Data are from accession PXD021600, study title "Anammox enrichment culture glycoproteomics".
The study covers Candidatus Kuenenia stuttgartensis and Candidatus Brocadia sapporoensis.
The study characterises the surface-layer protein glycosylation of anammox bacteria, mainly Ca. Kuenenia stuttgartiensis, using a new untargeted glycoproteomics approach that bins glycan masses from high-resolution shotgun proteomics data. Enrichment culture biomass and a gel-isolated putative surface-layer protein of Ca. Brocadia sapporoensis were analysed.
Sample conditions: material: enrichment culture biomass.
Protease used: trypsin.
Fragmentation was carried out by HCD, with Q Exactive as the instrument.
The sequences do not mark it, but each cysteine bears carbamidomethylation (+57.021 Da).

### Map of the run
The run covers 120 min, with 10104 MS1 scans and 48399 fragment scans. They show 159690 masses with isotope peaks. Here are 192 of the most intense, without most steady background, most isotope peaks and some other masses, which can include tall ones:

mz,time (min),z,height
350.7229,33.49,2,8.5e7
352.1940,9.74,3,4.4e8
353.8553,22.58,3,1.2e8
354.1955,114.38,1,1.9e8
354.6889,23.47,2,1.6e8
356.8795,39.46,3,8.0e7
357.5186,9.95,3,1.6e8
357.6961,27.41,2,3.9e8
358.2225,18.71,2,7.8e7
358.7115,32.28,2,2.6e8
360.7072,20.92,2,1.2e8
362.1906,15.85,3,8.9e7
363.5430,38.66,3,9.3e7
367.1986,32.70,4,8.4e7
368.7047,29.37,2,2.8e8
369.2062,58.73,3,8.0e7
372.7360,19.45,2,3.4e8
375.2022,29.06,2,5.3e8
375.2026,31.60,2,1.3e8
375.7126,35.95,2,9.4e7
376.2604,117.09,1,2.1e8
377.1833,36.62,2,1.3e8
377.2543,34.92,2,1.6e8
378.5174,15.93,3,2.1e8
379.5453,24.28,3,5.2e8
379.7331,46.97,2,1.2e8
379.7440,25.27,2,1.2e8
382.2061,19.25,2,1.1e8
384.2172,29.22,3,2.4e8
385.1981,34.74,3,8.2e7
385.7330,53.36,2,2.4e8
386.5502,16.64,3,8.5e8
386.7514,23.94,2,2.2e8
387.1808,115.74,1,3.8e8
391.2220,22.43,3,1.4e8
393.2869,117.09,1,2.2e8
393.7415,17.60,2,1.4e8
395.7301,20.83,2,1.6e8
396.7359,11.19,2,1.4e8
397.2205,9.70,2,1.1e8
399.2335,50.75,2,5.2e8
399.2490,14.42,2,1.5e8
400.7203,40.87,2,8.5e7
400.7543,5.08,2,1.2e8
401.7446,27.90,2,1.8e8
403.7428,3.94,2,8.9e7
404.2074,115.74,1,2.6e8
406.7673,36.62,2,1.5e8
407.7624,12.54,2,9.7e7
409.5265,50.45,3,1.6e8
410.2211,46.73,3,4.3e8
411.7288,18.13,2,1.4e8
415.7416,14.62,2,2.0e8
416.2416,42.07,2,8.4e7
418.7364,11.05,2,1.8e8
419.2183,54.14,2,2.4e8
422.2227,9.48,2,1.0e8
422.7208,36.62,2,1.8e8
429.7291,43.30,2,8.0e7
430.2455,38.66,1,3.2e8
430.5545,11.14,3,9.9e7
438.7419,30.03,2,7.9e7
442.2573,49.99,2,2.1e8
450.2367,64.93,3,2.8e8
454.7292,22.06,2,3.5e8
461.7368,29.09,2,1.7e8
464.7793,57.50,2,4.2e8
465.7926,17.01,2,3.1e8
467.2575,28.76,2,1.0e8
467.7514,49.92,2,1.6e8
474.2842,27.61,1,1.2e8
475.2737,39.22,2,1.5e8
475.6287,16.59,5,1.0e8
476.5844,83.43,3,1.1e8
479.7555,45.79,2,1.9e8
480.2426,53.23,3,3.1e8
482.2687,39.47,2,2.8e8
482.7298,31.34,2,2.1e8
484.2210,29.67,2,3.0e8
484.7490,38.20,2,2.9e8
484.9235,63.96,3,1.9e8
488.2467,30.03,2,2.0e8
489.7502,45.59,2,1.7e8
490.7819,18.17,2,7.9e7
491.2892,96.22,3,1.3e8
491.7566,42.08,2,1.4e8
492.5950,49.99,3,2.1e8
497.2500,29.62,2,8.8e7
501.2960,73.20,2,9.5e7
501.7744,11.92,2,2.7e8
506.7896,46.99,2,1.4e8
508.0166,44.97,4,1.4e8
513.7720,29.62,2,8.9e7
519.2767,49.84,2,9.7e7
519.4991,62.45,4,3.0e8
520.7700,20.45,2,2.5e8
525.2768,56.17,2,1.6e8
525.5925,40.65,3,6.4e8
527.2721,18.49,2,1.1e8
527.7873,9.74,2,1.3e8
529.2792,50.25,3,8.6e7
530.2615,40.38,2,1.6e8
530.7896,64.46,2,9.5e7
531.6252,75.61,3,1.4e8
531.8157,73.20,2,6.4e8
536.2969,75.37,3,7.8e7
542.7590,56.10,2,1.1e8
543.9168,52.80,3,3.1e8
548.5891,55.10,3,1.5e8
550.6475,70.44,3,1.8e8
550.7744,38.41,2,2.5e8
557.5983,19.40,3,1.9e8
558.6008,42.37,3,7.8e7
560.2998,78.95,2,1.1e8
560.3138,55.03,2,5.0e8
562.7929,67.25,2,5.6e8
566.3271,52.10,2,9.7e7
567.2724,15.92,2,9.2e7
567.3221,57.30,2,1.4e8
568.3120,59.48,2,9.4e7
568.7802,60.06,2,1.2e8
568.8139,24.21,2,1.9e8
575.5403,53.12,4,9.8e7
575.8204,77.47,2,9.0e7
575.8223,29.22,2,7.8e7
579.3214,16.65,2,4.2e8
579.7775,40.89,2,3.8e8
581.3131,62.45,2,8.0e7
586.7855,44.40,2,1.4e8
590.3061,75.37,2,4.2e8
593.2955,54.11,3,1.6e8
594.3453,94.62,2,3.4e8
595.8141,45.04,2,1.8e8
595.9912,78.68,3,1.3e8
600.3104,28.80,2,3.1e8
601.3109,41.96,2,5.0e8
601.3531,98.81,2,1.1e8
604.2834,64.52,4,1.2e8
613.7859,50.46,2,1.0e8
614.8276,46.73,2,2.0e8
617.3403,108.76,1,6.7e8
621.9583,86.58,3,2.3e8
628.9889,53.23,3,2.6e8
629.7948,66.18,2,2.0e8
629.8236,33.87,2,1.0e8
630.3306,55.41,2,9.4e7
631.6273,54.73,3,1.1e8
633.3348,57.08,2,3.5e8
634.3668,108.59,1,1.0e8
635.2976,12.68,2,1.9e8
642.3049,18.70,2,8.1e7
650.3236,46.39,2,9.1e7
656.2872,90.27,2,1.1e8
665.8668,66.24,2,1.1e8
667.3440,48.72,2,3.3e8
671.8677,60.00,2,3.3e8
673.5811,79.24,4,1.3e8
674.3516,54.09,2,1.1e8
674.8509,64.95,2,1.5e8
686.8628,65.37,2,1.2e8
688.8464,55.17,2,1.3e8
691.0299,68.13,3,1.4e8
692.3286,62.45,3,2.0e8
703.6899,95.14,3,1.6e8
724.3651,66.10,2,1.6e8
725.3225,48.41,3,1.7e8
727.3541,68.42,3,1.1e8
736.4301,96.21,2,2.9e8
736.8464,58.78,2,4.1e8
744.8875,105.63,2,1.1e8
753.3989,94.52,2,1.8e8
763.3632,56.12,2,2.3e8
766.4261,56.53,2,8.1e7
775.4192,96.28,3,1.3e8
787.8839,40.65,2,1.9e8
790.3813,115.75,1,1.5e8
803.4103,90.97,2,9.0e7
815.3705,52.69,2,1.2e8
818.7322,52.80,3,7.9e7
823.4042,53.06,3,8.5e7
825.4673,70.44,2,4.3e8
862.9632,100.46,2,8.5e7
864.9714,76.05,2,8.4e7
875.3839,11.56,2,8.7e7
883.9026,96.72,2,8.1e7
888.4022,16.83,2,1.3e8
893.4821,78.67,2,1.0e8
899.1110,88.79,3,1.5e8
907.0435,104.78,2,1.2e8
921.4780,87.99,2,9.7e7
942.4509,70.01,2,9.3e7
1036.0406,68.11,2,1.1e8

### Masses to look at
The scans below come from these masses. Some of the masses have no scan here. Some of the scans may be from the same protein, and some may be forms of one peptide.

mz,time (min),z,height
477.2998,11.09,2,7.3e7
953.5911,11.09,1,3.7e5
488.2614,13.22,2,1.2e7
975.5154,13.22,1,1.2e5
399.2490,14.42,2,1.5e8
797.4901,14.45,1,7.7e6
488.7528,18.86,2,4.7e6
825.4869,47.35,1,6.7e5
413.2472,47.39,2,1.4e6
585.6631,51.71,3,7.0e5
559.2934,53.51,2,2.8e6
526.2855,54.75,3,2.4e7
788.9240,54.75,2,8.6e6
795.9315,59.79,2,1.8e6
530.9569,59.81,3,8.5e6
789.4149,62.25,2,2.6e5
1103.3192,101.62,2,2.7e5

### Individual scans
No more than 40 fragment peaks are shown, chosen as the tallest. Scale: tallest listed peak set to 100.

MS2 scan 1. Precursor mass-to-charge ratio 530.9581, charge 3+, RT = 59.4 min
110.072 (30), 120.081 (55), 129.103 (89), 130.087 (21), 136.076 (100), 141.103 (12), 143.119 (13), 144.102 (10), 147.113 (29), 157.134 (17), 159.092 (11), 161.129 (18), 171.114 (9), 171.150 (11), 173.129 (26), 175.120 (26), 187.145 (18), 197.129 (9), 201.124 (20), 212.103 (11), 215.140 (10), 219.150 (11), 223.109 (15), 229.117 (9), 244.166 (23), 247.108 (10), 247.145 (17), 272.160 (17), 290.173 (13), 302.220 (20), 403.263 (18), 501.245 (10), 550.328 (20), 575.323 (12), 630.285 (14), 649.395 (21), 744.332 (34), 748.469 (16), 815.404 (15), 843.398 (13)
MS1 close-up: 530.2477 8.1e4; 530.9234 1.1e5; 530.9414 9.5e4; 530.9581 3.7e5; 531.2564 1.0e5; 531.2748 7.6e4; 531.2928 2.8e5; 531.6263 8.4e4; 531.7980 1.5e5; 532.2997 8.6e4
Candidates, best first:
1) ERTNENVVVFLE(me)K	0.85
2) none of these	0.15
Peak assignments:
ion	m/z
y1 +K	147.113
y2 +E(me)	290.173
y3 +L	403.263
y4 +F	550.328
y5 +V	649.395
y6 +V	748.469
b4	501.245
b5 +E	630.285
b6 +N	744.332
b7 +V	843.398
y1-H2O	129.103
y1-NH3	130.087
y2-H2O	272.160
a7	815.404
Imm-F	120.081

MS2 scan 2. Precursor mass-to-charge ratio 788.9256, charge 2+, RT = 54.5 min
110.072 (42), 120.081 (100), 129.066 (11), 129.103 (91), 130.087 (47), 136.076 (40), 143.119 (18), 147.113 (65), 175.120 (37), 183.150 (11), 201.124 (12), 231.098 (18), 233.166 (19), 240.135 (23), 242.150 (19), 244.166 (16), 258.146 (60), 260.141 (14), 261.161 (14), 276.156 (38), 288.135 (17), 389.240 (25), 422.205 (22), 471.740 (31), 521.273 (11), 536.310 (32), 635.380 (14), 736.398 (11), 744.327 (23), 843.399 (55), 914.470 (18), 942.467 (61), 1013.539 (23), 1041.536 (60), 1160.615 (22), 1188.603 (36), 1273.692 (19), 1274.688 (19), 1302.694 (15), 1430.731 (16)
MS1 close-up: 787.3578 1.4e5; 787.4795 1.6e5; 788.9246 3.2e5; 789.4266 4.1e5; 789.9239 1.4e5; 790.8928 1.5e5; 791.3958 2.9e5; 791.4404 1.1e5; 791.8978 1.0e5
Compared with scan 1, the neutral mass is about 14.02 Da lighter. Shared peaks include that scan's b6, b7 and y1. Moved by the same mass: scan 1's y2 to 276.156, y3 to 389.240, y4 to 536.310, y5 to 635.380.
Candidates, best first:
1) ERTNENVVVFLEK	0.99
Peak assignments:
ion	m/z
y1 +K	147.113
y2 +E	276.156
y3 +L	389.240
y4 +F	536.310
y5 +V	635.380
b6	744.327
b7 +V	843.399
b7++	422.205
b8 +V	942.467
b8++	471.740
b9 +V	1041.536
b9++	521.273
b10 +F	1188.603
b12 +LE	1430.731
y1-H2O	129.103
y1-NH3	130.087
y2-H2O	258.146
y11-H2O	1273.692
a8	914.470
a9	1013.539
a10	1160.615
internal-FL-CO	233.166
internal-FL	261.161
Imm-F	120.081
y11-H2O 13C	1274.688

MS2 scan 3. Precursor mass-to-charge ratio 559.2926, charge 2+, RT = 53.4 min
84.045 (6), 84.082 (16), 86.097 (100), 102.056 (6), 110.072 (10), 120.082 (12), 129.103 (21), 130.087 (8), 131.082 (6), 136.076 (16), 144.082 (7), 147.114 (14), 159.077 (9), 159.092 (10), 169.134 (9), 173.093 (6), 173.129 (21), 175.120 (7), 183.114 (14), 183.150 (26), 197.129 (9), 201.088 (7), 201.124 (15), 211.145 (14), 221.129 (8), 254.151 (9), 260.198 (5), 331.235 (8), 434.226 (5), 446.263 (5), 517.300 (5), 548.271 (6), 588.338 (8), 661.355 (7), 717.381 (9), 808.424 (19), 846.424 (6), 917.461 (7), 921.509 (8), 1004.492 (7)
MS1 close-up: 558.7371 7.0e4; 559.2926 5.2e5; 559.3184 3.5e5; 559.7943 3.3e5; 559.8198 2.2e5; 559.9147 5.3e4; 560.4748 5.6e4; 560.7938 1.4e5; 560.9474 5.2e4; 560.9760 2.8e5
Candidates, best first:
1) LSAEEAADALK	0.99
Peak assignments:
ion	m/z
y1 +K	147.114
y2 +L	260.198
y3 +A	331.235
y4 +D	446.263
y5 +A	517.300
y6 +A	588.338
y7 +E	717.381
y8 +E	846.424
y9 +A	917.461
y10 +S	1004.492
b2 +LS	201.124
y1-H2O	129.103
y1-NH3	130.087
b2-H2O	183.114
b3-H2O	254.151
a2	173.129
internal-SA-CO	131.082
internal-SA	159.077
internal-AE-CO	173.093
internal-AE	201.088
Imm-E-H2O	84.045
Imm-K-NH3	84.082
Imm-L/I	86.097
Imm-E	102.056

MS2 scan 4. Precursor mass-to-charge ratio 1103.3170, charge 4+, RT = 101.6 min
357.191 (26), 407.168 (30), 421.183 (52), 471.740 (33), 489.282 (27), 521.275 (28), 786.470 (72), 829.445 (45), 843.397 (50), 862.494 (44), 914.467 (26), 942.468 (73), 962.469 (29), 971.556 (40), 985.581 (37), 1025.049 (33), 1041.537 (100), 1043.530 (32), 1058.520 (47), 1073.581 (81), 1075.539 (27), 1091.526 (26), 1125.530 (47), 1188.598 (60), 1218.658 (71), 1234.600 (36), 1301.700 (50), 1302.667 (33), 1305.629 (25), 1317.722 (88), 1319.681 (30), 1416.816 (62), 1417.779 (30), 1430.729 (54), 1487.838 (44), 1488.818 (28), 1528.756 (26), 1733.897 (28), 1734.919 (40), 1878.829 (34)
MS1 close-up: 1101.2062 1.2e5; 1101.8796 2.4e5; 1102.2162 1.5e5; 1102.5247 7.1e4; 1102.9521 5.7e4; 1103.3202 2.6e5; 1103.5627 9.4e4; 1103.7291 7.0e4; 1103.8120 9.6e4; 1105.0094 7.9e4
Candidates, best first:
1) ERTNENVVVFLEKVDNNDFPPPTEHAVVDQLNLTYVPR as its M+2 isotope	0.90
Peak assignments:
ion	m/z
y7	862.494
y10 +DQL	1218.658
y11 +V	1317.722
y12 +V	1416.816
y13 +A	1487.838
y18++	1025.049
y19++ +P	1073.581
y30++	1733.897
b7	843.397
b8 +V	942.468
b8++	471.740
b9 +V	1041.537
b9++	521.275
b10 +F	1188.598
b11 +L	1301.700
b12 +E	1430.729
b14++ +KV	829.445
b18++	1058.520

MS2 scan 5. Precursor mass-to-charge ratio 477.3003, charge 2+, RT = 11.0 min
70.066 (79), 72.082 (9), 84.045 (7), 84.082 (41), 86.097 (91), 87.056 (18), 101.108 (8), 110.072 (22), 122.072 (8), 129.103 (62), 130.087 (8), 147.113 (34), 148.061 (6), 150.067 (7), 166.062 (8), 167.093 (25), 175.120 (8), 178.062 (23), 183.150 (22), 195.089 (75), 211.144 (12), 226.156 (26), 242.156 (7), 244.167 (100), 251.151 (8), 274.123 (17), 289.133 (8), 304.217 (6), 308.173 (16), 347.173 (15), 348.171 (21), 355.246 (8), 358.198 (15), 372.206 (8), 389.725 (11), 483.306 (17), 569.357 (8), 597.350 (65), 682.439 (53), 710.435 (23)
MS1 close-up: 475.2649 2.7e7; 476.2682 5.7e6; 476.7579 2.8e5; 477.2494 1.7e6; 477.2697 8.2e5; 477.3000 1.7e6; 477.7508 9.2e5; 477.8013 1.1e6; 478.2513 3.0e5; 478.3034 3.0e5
Candidates, best first:
1) RVVQNIPK	0.99
Peak assignments:
ion	m/z
y1 +K	147.113
y2 +P	244.167
b3 +RVV	355.246
b4 +Q	483.306
b4++	242.156
b5 +N	597.350
b6 +I	710.435
y1-H2O	129.103
y1-NH3	130.087
y2-H2O	226.156
a5	569.357
a6	682.439
internal-IP-CO	183.150
internal-IP	211.144
Imm-P	70.066
Imm-V	72.082
Imm-Q-NH3	84.045
Imm-K-NH3	84.082
Imm-L/I	86.097
Imm-N	87.056
Imm-K	101.108

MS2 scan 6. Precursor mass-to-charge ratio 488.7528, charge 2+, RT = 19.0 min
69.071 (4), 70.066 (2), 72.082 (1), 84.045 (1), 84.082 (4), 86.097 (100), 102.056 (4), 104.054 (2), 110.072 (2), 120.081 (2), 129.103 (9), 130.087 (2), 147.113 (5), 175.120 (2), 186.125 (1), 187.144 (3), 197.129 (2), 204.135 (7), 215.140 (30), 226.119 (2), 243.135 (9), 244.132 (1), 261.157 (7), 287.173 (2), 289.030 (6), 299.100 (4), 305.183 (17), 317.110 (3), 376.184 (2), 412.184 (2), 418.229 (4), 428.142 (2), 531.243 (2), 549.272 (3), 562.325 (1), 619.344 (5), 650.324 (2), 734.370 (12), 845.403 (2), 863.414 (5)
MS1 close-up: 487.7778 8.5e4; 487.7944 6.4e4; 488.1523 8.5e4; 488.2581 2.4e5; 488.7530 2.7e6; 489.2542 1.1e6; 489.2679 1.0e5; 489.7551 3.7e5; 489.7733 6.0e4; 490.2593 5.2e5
Candidates, best first:
1) IEN(deam)GGSITGK	0.99
Peak assignments:
ion	m/z
y1 +K	147.113
y2 +G	204.135
y3 +T	305.183
y6 +GSI	562.325
y7 +G	619.344
y8 +N(deam)	734.370
y9 +E	863.414
b2 +IE	243.135
y1-H2O	129.103
y1-NH3	130.087
y2-H2O	186.125
y3-H2O	287.173
y9-H2O	845.403
a2	215.140
internal-N(deam)GGS	317.110
Imm-E-H2O	84.045
Imm-K-NH3	84.082
Imm-L/I	86.097
Imm-E	102.056

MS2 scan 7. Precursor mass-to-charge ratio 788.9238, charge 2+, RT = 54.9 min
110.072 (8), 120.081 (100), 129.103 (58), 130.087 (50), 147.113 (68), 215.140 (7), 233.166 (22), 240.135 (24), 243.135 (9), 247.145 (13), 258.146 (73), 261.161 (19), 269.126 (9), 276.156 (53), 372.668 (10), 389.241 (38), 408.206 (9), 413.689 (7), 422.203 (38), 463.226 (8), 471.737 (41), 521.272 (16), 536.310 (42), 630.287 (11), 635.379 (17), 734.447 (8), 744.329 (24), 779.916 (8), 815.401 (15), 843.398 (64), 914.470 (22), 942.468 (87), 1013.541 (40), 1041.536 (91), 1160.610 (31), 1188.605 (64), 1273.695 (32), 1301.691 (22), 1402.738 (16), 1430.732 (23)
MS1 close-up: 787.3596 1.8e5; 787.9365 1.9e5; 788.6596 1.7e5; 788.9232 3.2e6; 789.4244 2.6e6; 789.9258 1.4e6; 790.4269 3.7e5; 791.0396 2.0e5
The same precursor as scan 2 and at about the same time. Recurring here: scan 2's b9++, b10, b12, y1, y2, y3, y4 and y5.
Candidates, best first:
1) ERTNENVVVFLEK	0.99
Peak assignments:
ion	m/z
y1 +K	147.113
y2 +E	276.156
y3 +L	389.241
y4 +F	536.310
y5 +V	635.379
y6 +V	734.447
b5	630.287
b6 +N	744.329
b6++	372.668
b7 +V	843.398
b7++	422.203
b8 +V	942.468
b8++	471.737
b9 +V	1041.536
b9++	521.272
b10 +F	1188.605
b11 +L	1301.691
b12 +E	1430.732
y1-H2O	129.103
y1-NH3	130.087
y2-H2O	258.146
y11-H2O	1273.695
b2-NH3	269.126
b7-NH3++	413.689
b8-NH3++	463.226
a7	815.401
a8	914.470
a9	1013.541
a10	1160.610
a12	1402.738
precursor-H2O++	779.916
internal-LE-CO	215.140
internal-FL-CO	233.166
internal-LE	243.135
internal-VF	247.145
internal-FL	261.161
Imm-F	120.081

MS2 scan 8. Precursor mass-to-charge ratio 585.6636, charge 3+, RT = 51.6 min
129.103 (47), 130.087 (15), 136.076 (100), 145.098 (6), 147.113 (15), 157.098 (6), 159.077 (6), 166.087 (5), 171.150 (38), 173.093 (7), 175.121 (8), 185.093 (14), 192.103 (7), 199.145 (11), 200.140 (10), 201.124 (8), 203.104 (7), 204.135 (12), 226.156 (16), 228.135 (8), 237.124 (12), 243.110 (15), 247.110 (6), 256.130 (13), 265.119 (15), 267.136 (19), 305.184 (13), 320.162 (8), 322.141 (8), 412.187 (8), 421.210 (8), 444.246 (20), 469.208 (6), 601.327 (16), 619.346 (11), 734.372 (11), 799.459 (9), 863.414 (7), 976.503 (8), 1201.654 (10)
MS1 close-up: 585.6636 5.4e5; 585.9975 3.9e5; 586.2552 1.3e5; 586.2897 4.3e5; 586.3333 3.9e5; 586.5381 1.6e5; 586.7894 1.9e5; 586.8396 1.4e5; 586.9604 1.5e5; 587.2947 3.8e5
Compared with scan 6, this peptide measures about 778.48 Da heavier. The peaks in common include scan 6's y1, y2, y3, y7, y8 and y9.
Candidates, best first:
1) VVQNIPKIEN(deam)GGSITGK	0.99
Peak assignments:
ion	m/z
y1 +K	147.113
y2 +G	204.135
y3 +T	305.184
y7	619.346
y8 +N(deam)	734.372
y9 +E	863.414
y10 +I	976.503
y12 +PK	1201.654
y12++	601.327
b2 +VV	199.145
y1-H2O	129.103
y1-NH3	130.087
y4-NH3++	201.124
a2	171.150

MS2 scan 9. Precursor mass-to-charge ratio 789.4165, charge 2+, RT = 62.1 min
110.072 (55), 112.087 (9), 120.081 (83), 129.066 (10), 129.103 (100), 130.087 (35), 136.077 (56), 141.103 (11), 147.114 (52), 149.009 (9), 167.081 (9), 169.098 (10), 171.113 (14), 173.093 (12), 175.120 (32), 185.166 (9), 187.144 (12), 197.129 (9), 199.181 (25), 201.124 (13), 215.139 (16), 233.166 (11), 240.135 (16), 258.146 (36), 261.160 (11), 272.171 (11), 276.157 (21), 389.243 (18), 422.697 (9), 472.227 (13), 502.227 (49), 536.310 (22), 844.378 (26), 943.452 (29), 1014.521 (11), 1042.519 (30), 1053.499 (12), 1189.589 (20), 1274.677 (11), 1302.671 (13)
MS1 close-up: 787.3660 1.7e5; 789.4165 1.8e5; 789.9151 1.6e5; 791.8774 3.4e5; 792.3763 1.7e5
Compared with scan 2, this peptide measures about 0.98 Da heavier. Shared peaks include that scan's y1, y2, y3 and y4. Moved by the same mass, divided by the ion's charge: scan 2's b7 to 844.378, b7++ to 422.697, b8 to 943.452, b8++ to 472.227, b9 to 1042.519.
Candidates, best first:
1) ERTN(deam)ENVVVFLEK	0.95
Peak assignments:
ion	m/z
y1 +K	147.114
y2 +E	276.157
y3 +L	389.243
y4 +F	536.310
b4	502.227
b7 +ENV	844.378
b7++	422.697
b8 +V	943.452
b8++	472.227
b9 +V	1042.519
b10 +F	1189.589
b11 +L	1302.671
y1-H2O	129.103
y1-NH3	130.087
y2-H2O	258.146
y11-H2O	1274.677
a9	1014.521
internal-FL-CO	233.166
internal-FL	261.160
Imm-R-NH3	112.087
Imm-F	120.081

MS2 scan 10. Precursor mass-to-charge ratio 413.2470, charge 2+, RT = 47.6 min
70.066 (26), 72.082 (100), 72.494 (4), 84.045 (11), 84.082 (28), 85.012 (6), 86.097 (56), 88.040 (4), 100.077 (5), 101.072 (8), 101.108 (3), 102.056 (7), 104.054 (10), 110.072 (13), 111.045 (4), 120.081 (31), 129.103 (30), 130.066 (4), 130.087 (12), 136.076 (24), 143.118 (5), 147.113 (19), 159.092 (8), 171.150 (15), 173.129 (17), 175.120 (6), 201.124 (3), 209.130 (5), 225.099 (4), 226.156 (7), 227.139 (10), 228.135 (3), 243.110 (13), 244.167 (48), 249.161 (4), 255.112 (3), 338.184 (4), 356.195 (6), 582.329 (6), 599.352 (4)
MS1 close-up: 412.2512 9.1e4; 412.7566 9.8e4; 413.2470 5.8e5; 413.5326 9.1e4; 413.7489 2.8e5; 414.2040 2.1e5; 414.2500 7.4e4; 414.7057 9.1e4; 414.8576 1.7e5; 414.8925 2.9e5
Compared with scan 5, this peptide measures about 128.11 Da lighter. The peaks in common include that scan's y1 and y2. Shifted by that mass: scan 5's b3 to 227.139 (b2 here), b6 to 582.329 (b5 here).
Candidates, best first:
1) (fo)-VVQNIPK	0.85
2) none of these	0.15
Peak assignments:
ion	m/z
y1 +K	147.113
y2 +P	244.167
y5 +QNI	599.352
b2 +(fo)-VV	227.139
b5 +QNI	582.329
y1-H2O	129.103
y1-NH3	130.087
y2-H2O	226.156
b2-H2O	209.130
a1	100.077
internal-VQ	228.135
internal-QN	243.110
internal-QNI	356.195
Imm-P	70.066
Imm-V	72.082
Imm-Q-NH3	84.045
Imm-K-NH3	84.082
Imm-L/I	86.097
Imm-Q	101.072
Imm-K	101.108

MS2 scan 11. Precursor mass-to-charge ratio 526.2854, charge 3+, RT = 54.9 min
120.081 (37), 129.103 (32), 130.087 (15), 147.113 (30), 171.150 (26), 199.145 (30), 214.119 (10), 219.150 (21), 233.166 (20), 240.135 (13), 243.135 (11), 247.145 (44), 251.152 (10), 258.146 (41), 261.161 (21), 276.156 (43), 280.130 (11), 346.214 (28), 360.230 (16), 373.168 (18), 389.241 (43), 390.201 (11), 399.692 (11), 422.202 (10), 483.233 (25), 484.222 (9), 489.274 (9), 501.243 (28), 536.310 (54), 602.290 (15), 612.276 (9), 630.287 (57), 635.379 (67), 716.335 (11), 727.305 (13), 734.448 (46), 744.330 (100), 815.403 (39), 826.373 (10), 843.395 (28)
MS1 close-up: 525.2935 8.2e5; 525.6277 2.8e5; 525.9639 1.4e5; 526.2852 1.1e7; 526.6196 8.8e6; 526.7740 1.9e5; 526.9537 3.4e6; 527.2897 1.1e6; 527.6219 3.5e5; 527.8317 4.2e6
Same neutral mass as scan 7, at another charge and at about the same time. Recurring here: scan 7's b7, b7++, y1, y2, y3, y4, y5 and y6.
Candidates, best first:
1) ERTNENVVVFLEK	0.99
Peak assignments:
ion	m/z
y1 +K	147.113
y2 +E	276.156
y3 +L	389.241
y4 +F	536.310
y5 +V	635.379
y6 +V	734.448
b4	501.243
b5 +E	630.287
b6 +N	744.330
b7 +V	843.395
b7++	422.202
y1-H2O	129.103
y1-NH3	130.087
y2-H2O	258.146
b4-H2O	483.233
b4-NH3	484.222
b5-H2O	612.276
b6-NH3	727.305
b7-NH3	826.373
a5	602.290
a6	716.335
a7	815.403
internal-VV-CO	171.150
internal-VV	199.145
internal-NV	214.119
internal-VF-CO	219.150
internal-FL-CO	233.166
internal-LE	243.135
internal-VF	247.145
internal-FL	261.161
internal-VVF	346.214
internal-VFL	360.230
internal-FLE	390.201
internal-VFLE	489.274
Imm-F	120.081

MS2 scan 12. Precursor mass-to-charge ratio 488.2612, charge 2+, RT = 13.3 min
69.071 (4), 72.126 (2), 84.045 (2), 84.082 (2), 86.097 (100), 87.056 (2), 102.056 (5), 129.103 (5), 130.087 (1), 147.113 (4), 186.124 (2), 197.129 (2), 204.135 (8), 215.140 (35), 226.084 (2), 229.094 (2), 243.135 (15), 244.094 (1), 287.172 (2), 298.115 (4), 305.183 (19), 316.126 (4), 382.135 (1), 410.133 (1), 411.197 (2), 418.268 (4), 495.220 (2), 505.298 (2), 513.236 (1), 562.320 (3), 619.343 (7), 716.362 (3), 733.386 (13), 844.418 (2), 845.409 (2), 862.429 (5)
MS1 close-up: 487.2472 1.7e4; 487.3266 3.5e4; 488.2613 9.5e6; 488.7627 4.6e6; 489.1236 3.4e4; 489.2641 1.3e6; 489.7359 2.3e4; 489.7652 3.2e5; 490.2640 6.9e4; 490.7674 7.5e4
Compared with scan 6, the neutral mass is about 0.98 Da lighter. The peaks in common include scan 6's b2, y1, y2, y3, y6 and y7. Shifted by that mass: that scan's y8 to 733.386, y9 to 862.429.
Candidates, best first:
1) IENGGSITGK	0.99
Peak assignments:
ion	m/z
y1 +K	147.113
y2 +G	204.135
y3 +T	305.183
y4 +I	418.268
y5 +S	505.298
y6 +G	562.320
y7 +G	619.343
y8 +N	733.386
y9 +E	862.429
b2 +IE	243.135
y1-H2O	129.103
y1-NH3	130.087
y2-H2O	186.124
y3-H2O	287.172
y8-NH3	716.362
y9-H2O	844.418
y9-NH3	845.409
a2	215.140
internal-EN-H2O	226.084
internal-NGG	229.094
internal-EN	244.094
internal-NGGS	316.126
Imm-E-H2O	84.045
Imm-K-NH3	84.082
Imm-L/I	86.097
Imm-N	87.056
Imm-E	102.056

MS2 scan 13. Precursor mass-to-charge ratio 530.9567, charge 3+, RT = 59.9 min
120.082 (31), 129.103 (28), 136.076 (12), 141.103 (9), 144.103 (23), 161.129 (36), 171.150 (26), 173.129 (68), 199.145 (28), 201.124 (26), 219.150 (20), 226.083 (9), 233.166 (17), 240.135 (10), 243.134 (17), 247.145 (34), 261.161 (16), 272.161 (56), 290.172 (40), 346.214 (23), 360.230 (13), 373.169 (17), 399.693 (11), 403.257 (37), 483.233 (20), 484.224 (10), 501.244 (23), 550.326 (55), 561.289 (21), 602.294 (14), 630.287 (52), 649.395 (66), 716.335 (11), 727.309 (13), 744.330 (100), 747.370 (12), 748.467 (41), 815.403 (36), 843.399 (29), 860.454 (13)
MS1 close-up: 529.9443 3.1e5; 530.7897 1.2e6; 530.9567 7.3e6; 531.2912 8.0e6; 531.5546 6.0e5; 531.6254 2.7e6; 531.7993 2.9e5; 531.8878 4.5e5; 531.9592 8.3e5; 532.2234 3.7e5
The same precursor as scan 1 and at about the same time. A modification may sit on another residue here, which would move the fragments between the two sites. Shared peaks include that scan's b5, b6, b7, y2, y3, y4, y5 and y6.
Candidates, best first:
1) ERTNENVVVFLEK(me)	0.75
2) ERTNENVVVFLE(me)K	0.15
Peak assignments under the best match:
ion	m/z
y1 +K(me)	161.129
y2 +E	290.172
y3 +L	403.257
y4 +F	550.326
y5 +V	649.395
y6 +V	748.467
b4	501.244
b5 +E	630.287
b6 +N	744.330
b7 +V	843.399
y1-NH3	144.103
y2-H2O	272.161
b4-H2O	483.233
b6-NH3	727.309
a5	602.294
a6	716.335
a7	815.403
internal-VV-CO	171.150
internal-VV	199.145
internal-VF-CO	219.150
internal-FL-CO	233.166
internal-LE	243.134
internal-VF	247.145
internal-FL	261.161
internal-VVF	346.214
internal-VFL	360.230
Imm-F	120.082

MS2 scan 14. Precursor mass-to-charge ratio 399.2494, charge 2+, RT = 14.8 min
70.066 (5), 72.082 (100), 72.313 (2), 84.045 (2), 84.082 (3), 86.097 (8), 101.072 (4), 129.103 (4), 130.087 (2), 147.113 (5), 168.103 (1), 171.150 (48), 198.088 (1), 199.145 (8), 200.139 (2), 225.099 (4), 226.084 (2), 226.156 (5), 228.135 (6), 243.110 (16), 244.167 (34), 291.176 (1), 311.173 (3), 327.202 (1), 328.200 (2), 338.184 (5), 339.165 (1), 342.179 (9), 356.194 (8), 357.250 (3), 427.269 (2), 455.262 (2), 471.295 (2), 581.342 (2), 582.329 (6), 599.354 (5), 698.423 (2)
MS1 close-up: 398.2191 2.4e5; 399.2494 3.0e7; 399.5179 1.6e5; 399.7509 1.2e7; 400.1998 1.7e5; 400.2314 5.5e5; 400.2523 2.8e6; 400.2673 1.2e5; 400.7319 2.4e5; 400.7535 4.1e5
Compared with scan 10, the neutral mass is about 28.00 Da lighter. Shared peaks include that scan's y1, y2 and y5. Moved by the same mass: that scan's b2 to 199.145.
Candidates, best first:
1) VVQNIPK	0.99
Peak assignments:
ion	m/z
y1 +K	147.113
y2 +P	244.167
y3 +I	357.250
y4 +N	471.295
y5 +Q	599.354
y6 +V	698.423
b2 +VV	199.145
b3 +Q	327.202
y1-H2O	129.103
y1-NH3	130.087
y2-H2O	226.156
y5-NH3	582.329
a2	171.150
internal-VQ-CO	200.139
internal-VQ	228.135
internal-QN	243.110
internal-VQN	342.179
internal-QNI	356.194
internal-VQNI	455.262
Imm-P	70.066
Imm-V	72.082
Imm-Q-NH3	84.045
Imm-K-NH3	84.082
Imm-L/I	86.097
Imm-Q	101.072

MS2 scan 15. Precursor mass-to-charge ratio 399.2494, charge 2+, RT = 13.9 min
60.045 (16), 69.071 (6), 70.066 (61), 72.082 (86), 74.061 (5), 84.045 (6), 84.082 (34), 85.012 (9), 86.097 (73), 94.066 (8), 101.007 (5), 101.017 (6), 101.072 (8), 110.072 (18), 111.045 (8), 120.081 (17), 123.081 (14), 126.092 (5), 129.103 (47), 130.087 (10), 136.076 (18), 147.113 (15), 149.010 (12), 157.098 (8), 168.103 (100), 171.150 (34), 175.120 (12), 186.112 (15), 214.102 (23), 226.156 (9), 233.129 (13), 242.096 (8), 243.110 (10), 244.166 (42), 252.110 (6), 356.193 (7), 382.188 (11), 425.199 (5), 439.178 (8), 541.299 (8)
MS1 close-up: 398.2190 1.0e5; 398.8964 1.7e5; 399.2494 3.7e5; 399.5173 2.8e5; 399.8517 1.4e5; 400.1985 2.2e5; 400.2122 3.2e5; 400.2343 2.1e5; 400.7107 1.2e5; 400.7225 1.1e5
Candidates, best first:
1) VVQNIPK	0.90
Peak assignments:
ion	m/z
y1 +K	147.113
y2 +P	244.166
y1-H2O	129.103
y1-NH3	130.087
y2-H2O	226.156
a2	171.150
internal-QNI	356.193
Imm-P	70.066
Imm-V	72.082
Imm-Q-NH3	84.045
Imm-K-NH3	84.082
Imm-L/I	86.097
Imm-Q	101.072

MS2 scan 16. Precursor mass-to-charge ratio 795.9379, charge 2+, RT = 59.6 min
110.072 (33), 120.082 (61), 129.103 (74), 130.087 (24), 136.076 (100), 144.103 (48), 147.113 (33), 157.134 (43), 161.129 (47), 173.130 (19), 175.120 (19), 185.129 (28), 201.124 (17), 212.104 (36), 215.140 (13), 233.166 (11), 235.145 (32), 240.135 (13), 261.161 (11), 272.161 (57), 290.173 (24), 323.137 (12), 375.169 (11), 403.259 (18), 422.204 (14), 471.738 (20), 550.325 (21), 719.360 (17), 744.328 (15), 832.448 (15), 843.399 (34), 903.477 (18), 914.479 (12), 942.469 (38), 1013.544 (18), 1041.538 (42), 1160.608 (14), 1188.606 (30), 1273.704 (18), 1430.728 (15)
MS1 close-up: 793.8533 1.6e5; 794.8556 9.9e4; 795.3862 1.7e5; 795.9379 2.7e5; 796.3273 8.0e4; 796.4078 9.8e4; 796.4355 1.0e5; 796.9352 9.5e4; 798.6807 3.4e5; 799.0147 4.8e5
The same neutral mass as scan 1, at another charge and at about the same time. The peaks in common include scan 1's b6, b7, y1, y2, y3 and y4.
Candidates, best first:
1) ERTNENVVVFLE(me)K	0.90
Peak assignments:
ion	m/z
y1 +K	147.113
y2 +E(me)	290.173
y3 +L	403.259
y4 +F	550.325
b6	744.328
b7 +V	843.399
b7++	422.204
b8 +V	942.469
b8++	471.738
b9 +V	1041.538
b10 +F	1188.606
y1-H2O	129.103
y1-NH3	130.087
y2-H2O	272.161
a8	914.479
a9	1013.544
a10	1160.608
Imm-F	120.082

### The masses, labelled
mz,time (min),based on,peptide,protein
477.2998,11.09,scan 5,RVVQNIPK,Rhamnogalacturonan lyase domain-containing protein (Q1PZD9)
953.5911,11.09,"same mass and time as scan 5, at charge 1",RVVQNIPK,Rhamnogalacturonan lyase domain-containing protein (Q1PZD9)
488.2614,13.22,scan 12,IENGGSITGK,Rhamnogalacturonan lyase domain-containing protein (Q1PZD9)
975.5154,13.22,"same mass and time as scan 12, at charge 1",IENGGSITGK,Rhamnogalacturonan lyase domain-containing protein (Q1PZD9)
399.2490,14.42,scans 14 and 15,VVQNIPK,Rhamnogalacturonan lyase domain-containing protein (Q1PZD9)
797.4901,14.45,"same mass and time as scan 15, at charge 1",VVQNIPK,Rhamnogalacturonan lyase domain-containing protein (Q1PZD9)
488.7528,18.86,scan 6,IEN(deam)GGSITGK,Rhamnogalacturonan lyase domain-containing protein (Q1PZD9)
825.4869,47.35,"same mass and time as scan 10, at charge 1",(fo)-VVQNIPK,Rhamnogalacturonan lyase domain-containing protein (Q1PZD9)
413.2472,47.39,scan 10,(fo)-VVQNIPK,Rhamnogalacturonan lyase domain-containing protein (Q1PZD9)
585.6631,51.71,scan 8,VVQNIPKIEN(deam)GGSITGK,Rhamnogalacturonan lyase domain-containing protein (Q1PZD9)
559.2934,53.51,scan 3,LSAEEAADALK,Rhamnogalacturonan lyase domain-containing protein (Q1PZD9)
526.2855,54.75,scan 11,ERTNENVVVFLEK,Rhamnogalacturonan lyase domain-containing protein (Q1PZD9)
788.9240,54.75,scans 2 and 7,ERTNENVVVFLEK,Rhamnogalacturonan lyase domain-containing protein (Q1PZD9)
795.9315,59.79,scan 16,ERTNENVVVFLE(me)K,Rhamnogalacturonan lyase domain-containing protein (Q1PZD9)
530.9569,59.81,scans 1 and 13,ERTNENVVVFLE(me)K,Rhamnogalacturonan lyase domain-containing protein (Q1PZD9)
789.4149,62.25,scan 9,ERTN(deam)ENVVVFLEK,Rhamnogalacturonan lyase domain-containing protein (Q1PZD9)
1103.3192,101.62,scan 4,ERTNENVVVFLEKVDNNDFPPPTEHAVVDQLNLTYVPR as its M+2 isotope,Rhamnogalacturonan lyase domain-containing protein (Q1PZD9)

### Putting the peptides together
- Scans 1, 2, 3, 4, 5, 6, 7, 8, 9, 10, 11, 12, 13, 14, 15 and 16: 7 peptides of Rhamnogalacturonan lyase domain-containing protein (kustd1699, Q1PZD9, Kuenenia stuttgartiensis). These scans cover residues 54-64, 75-92 and 98-135 of its 263 residues.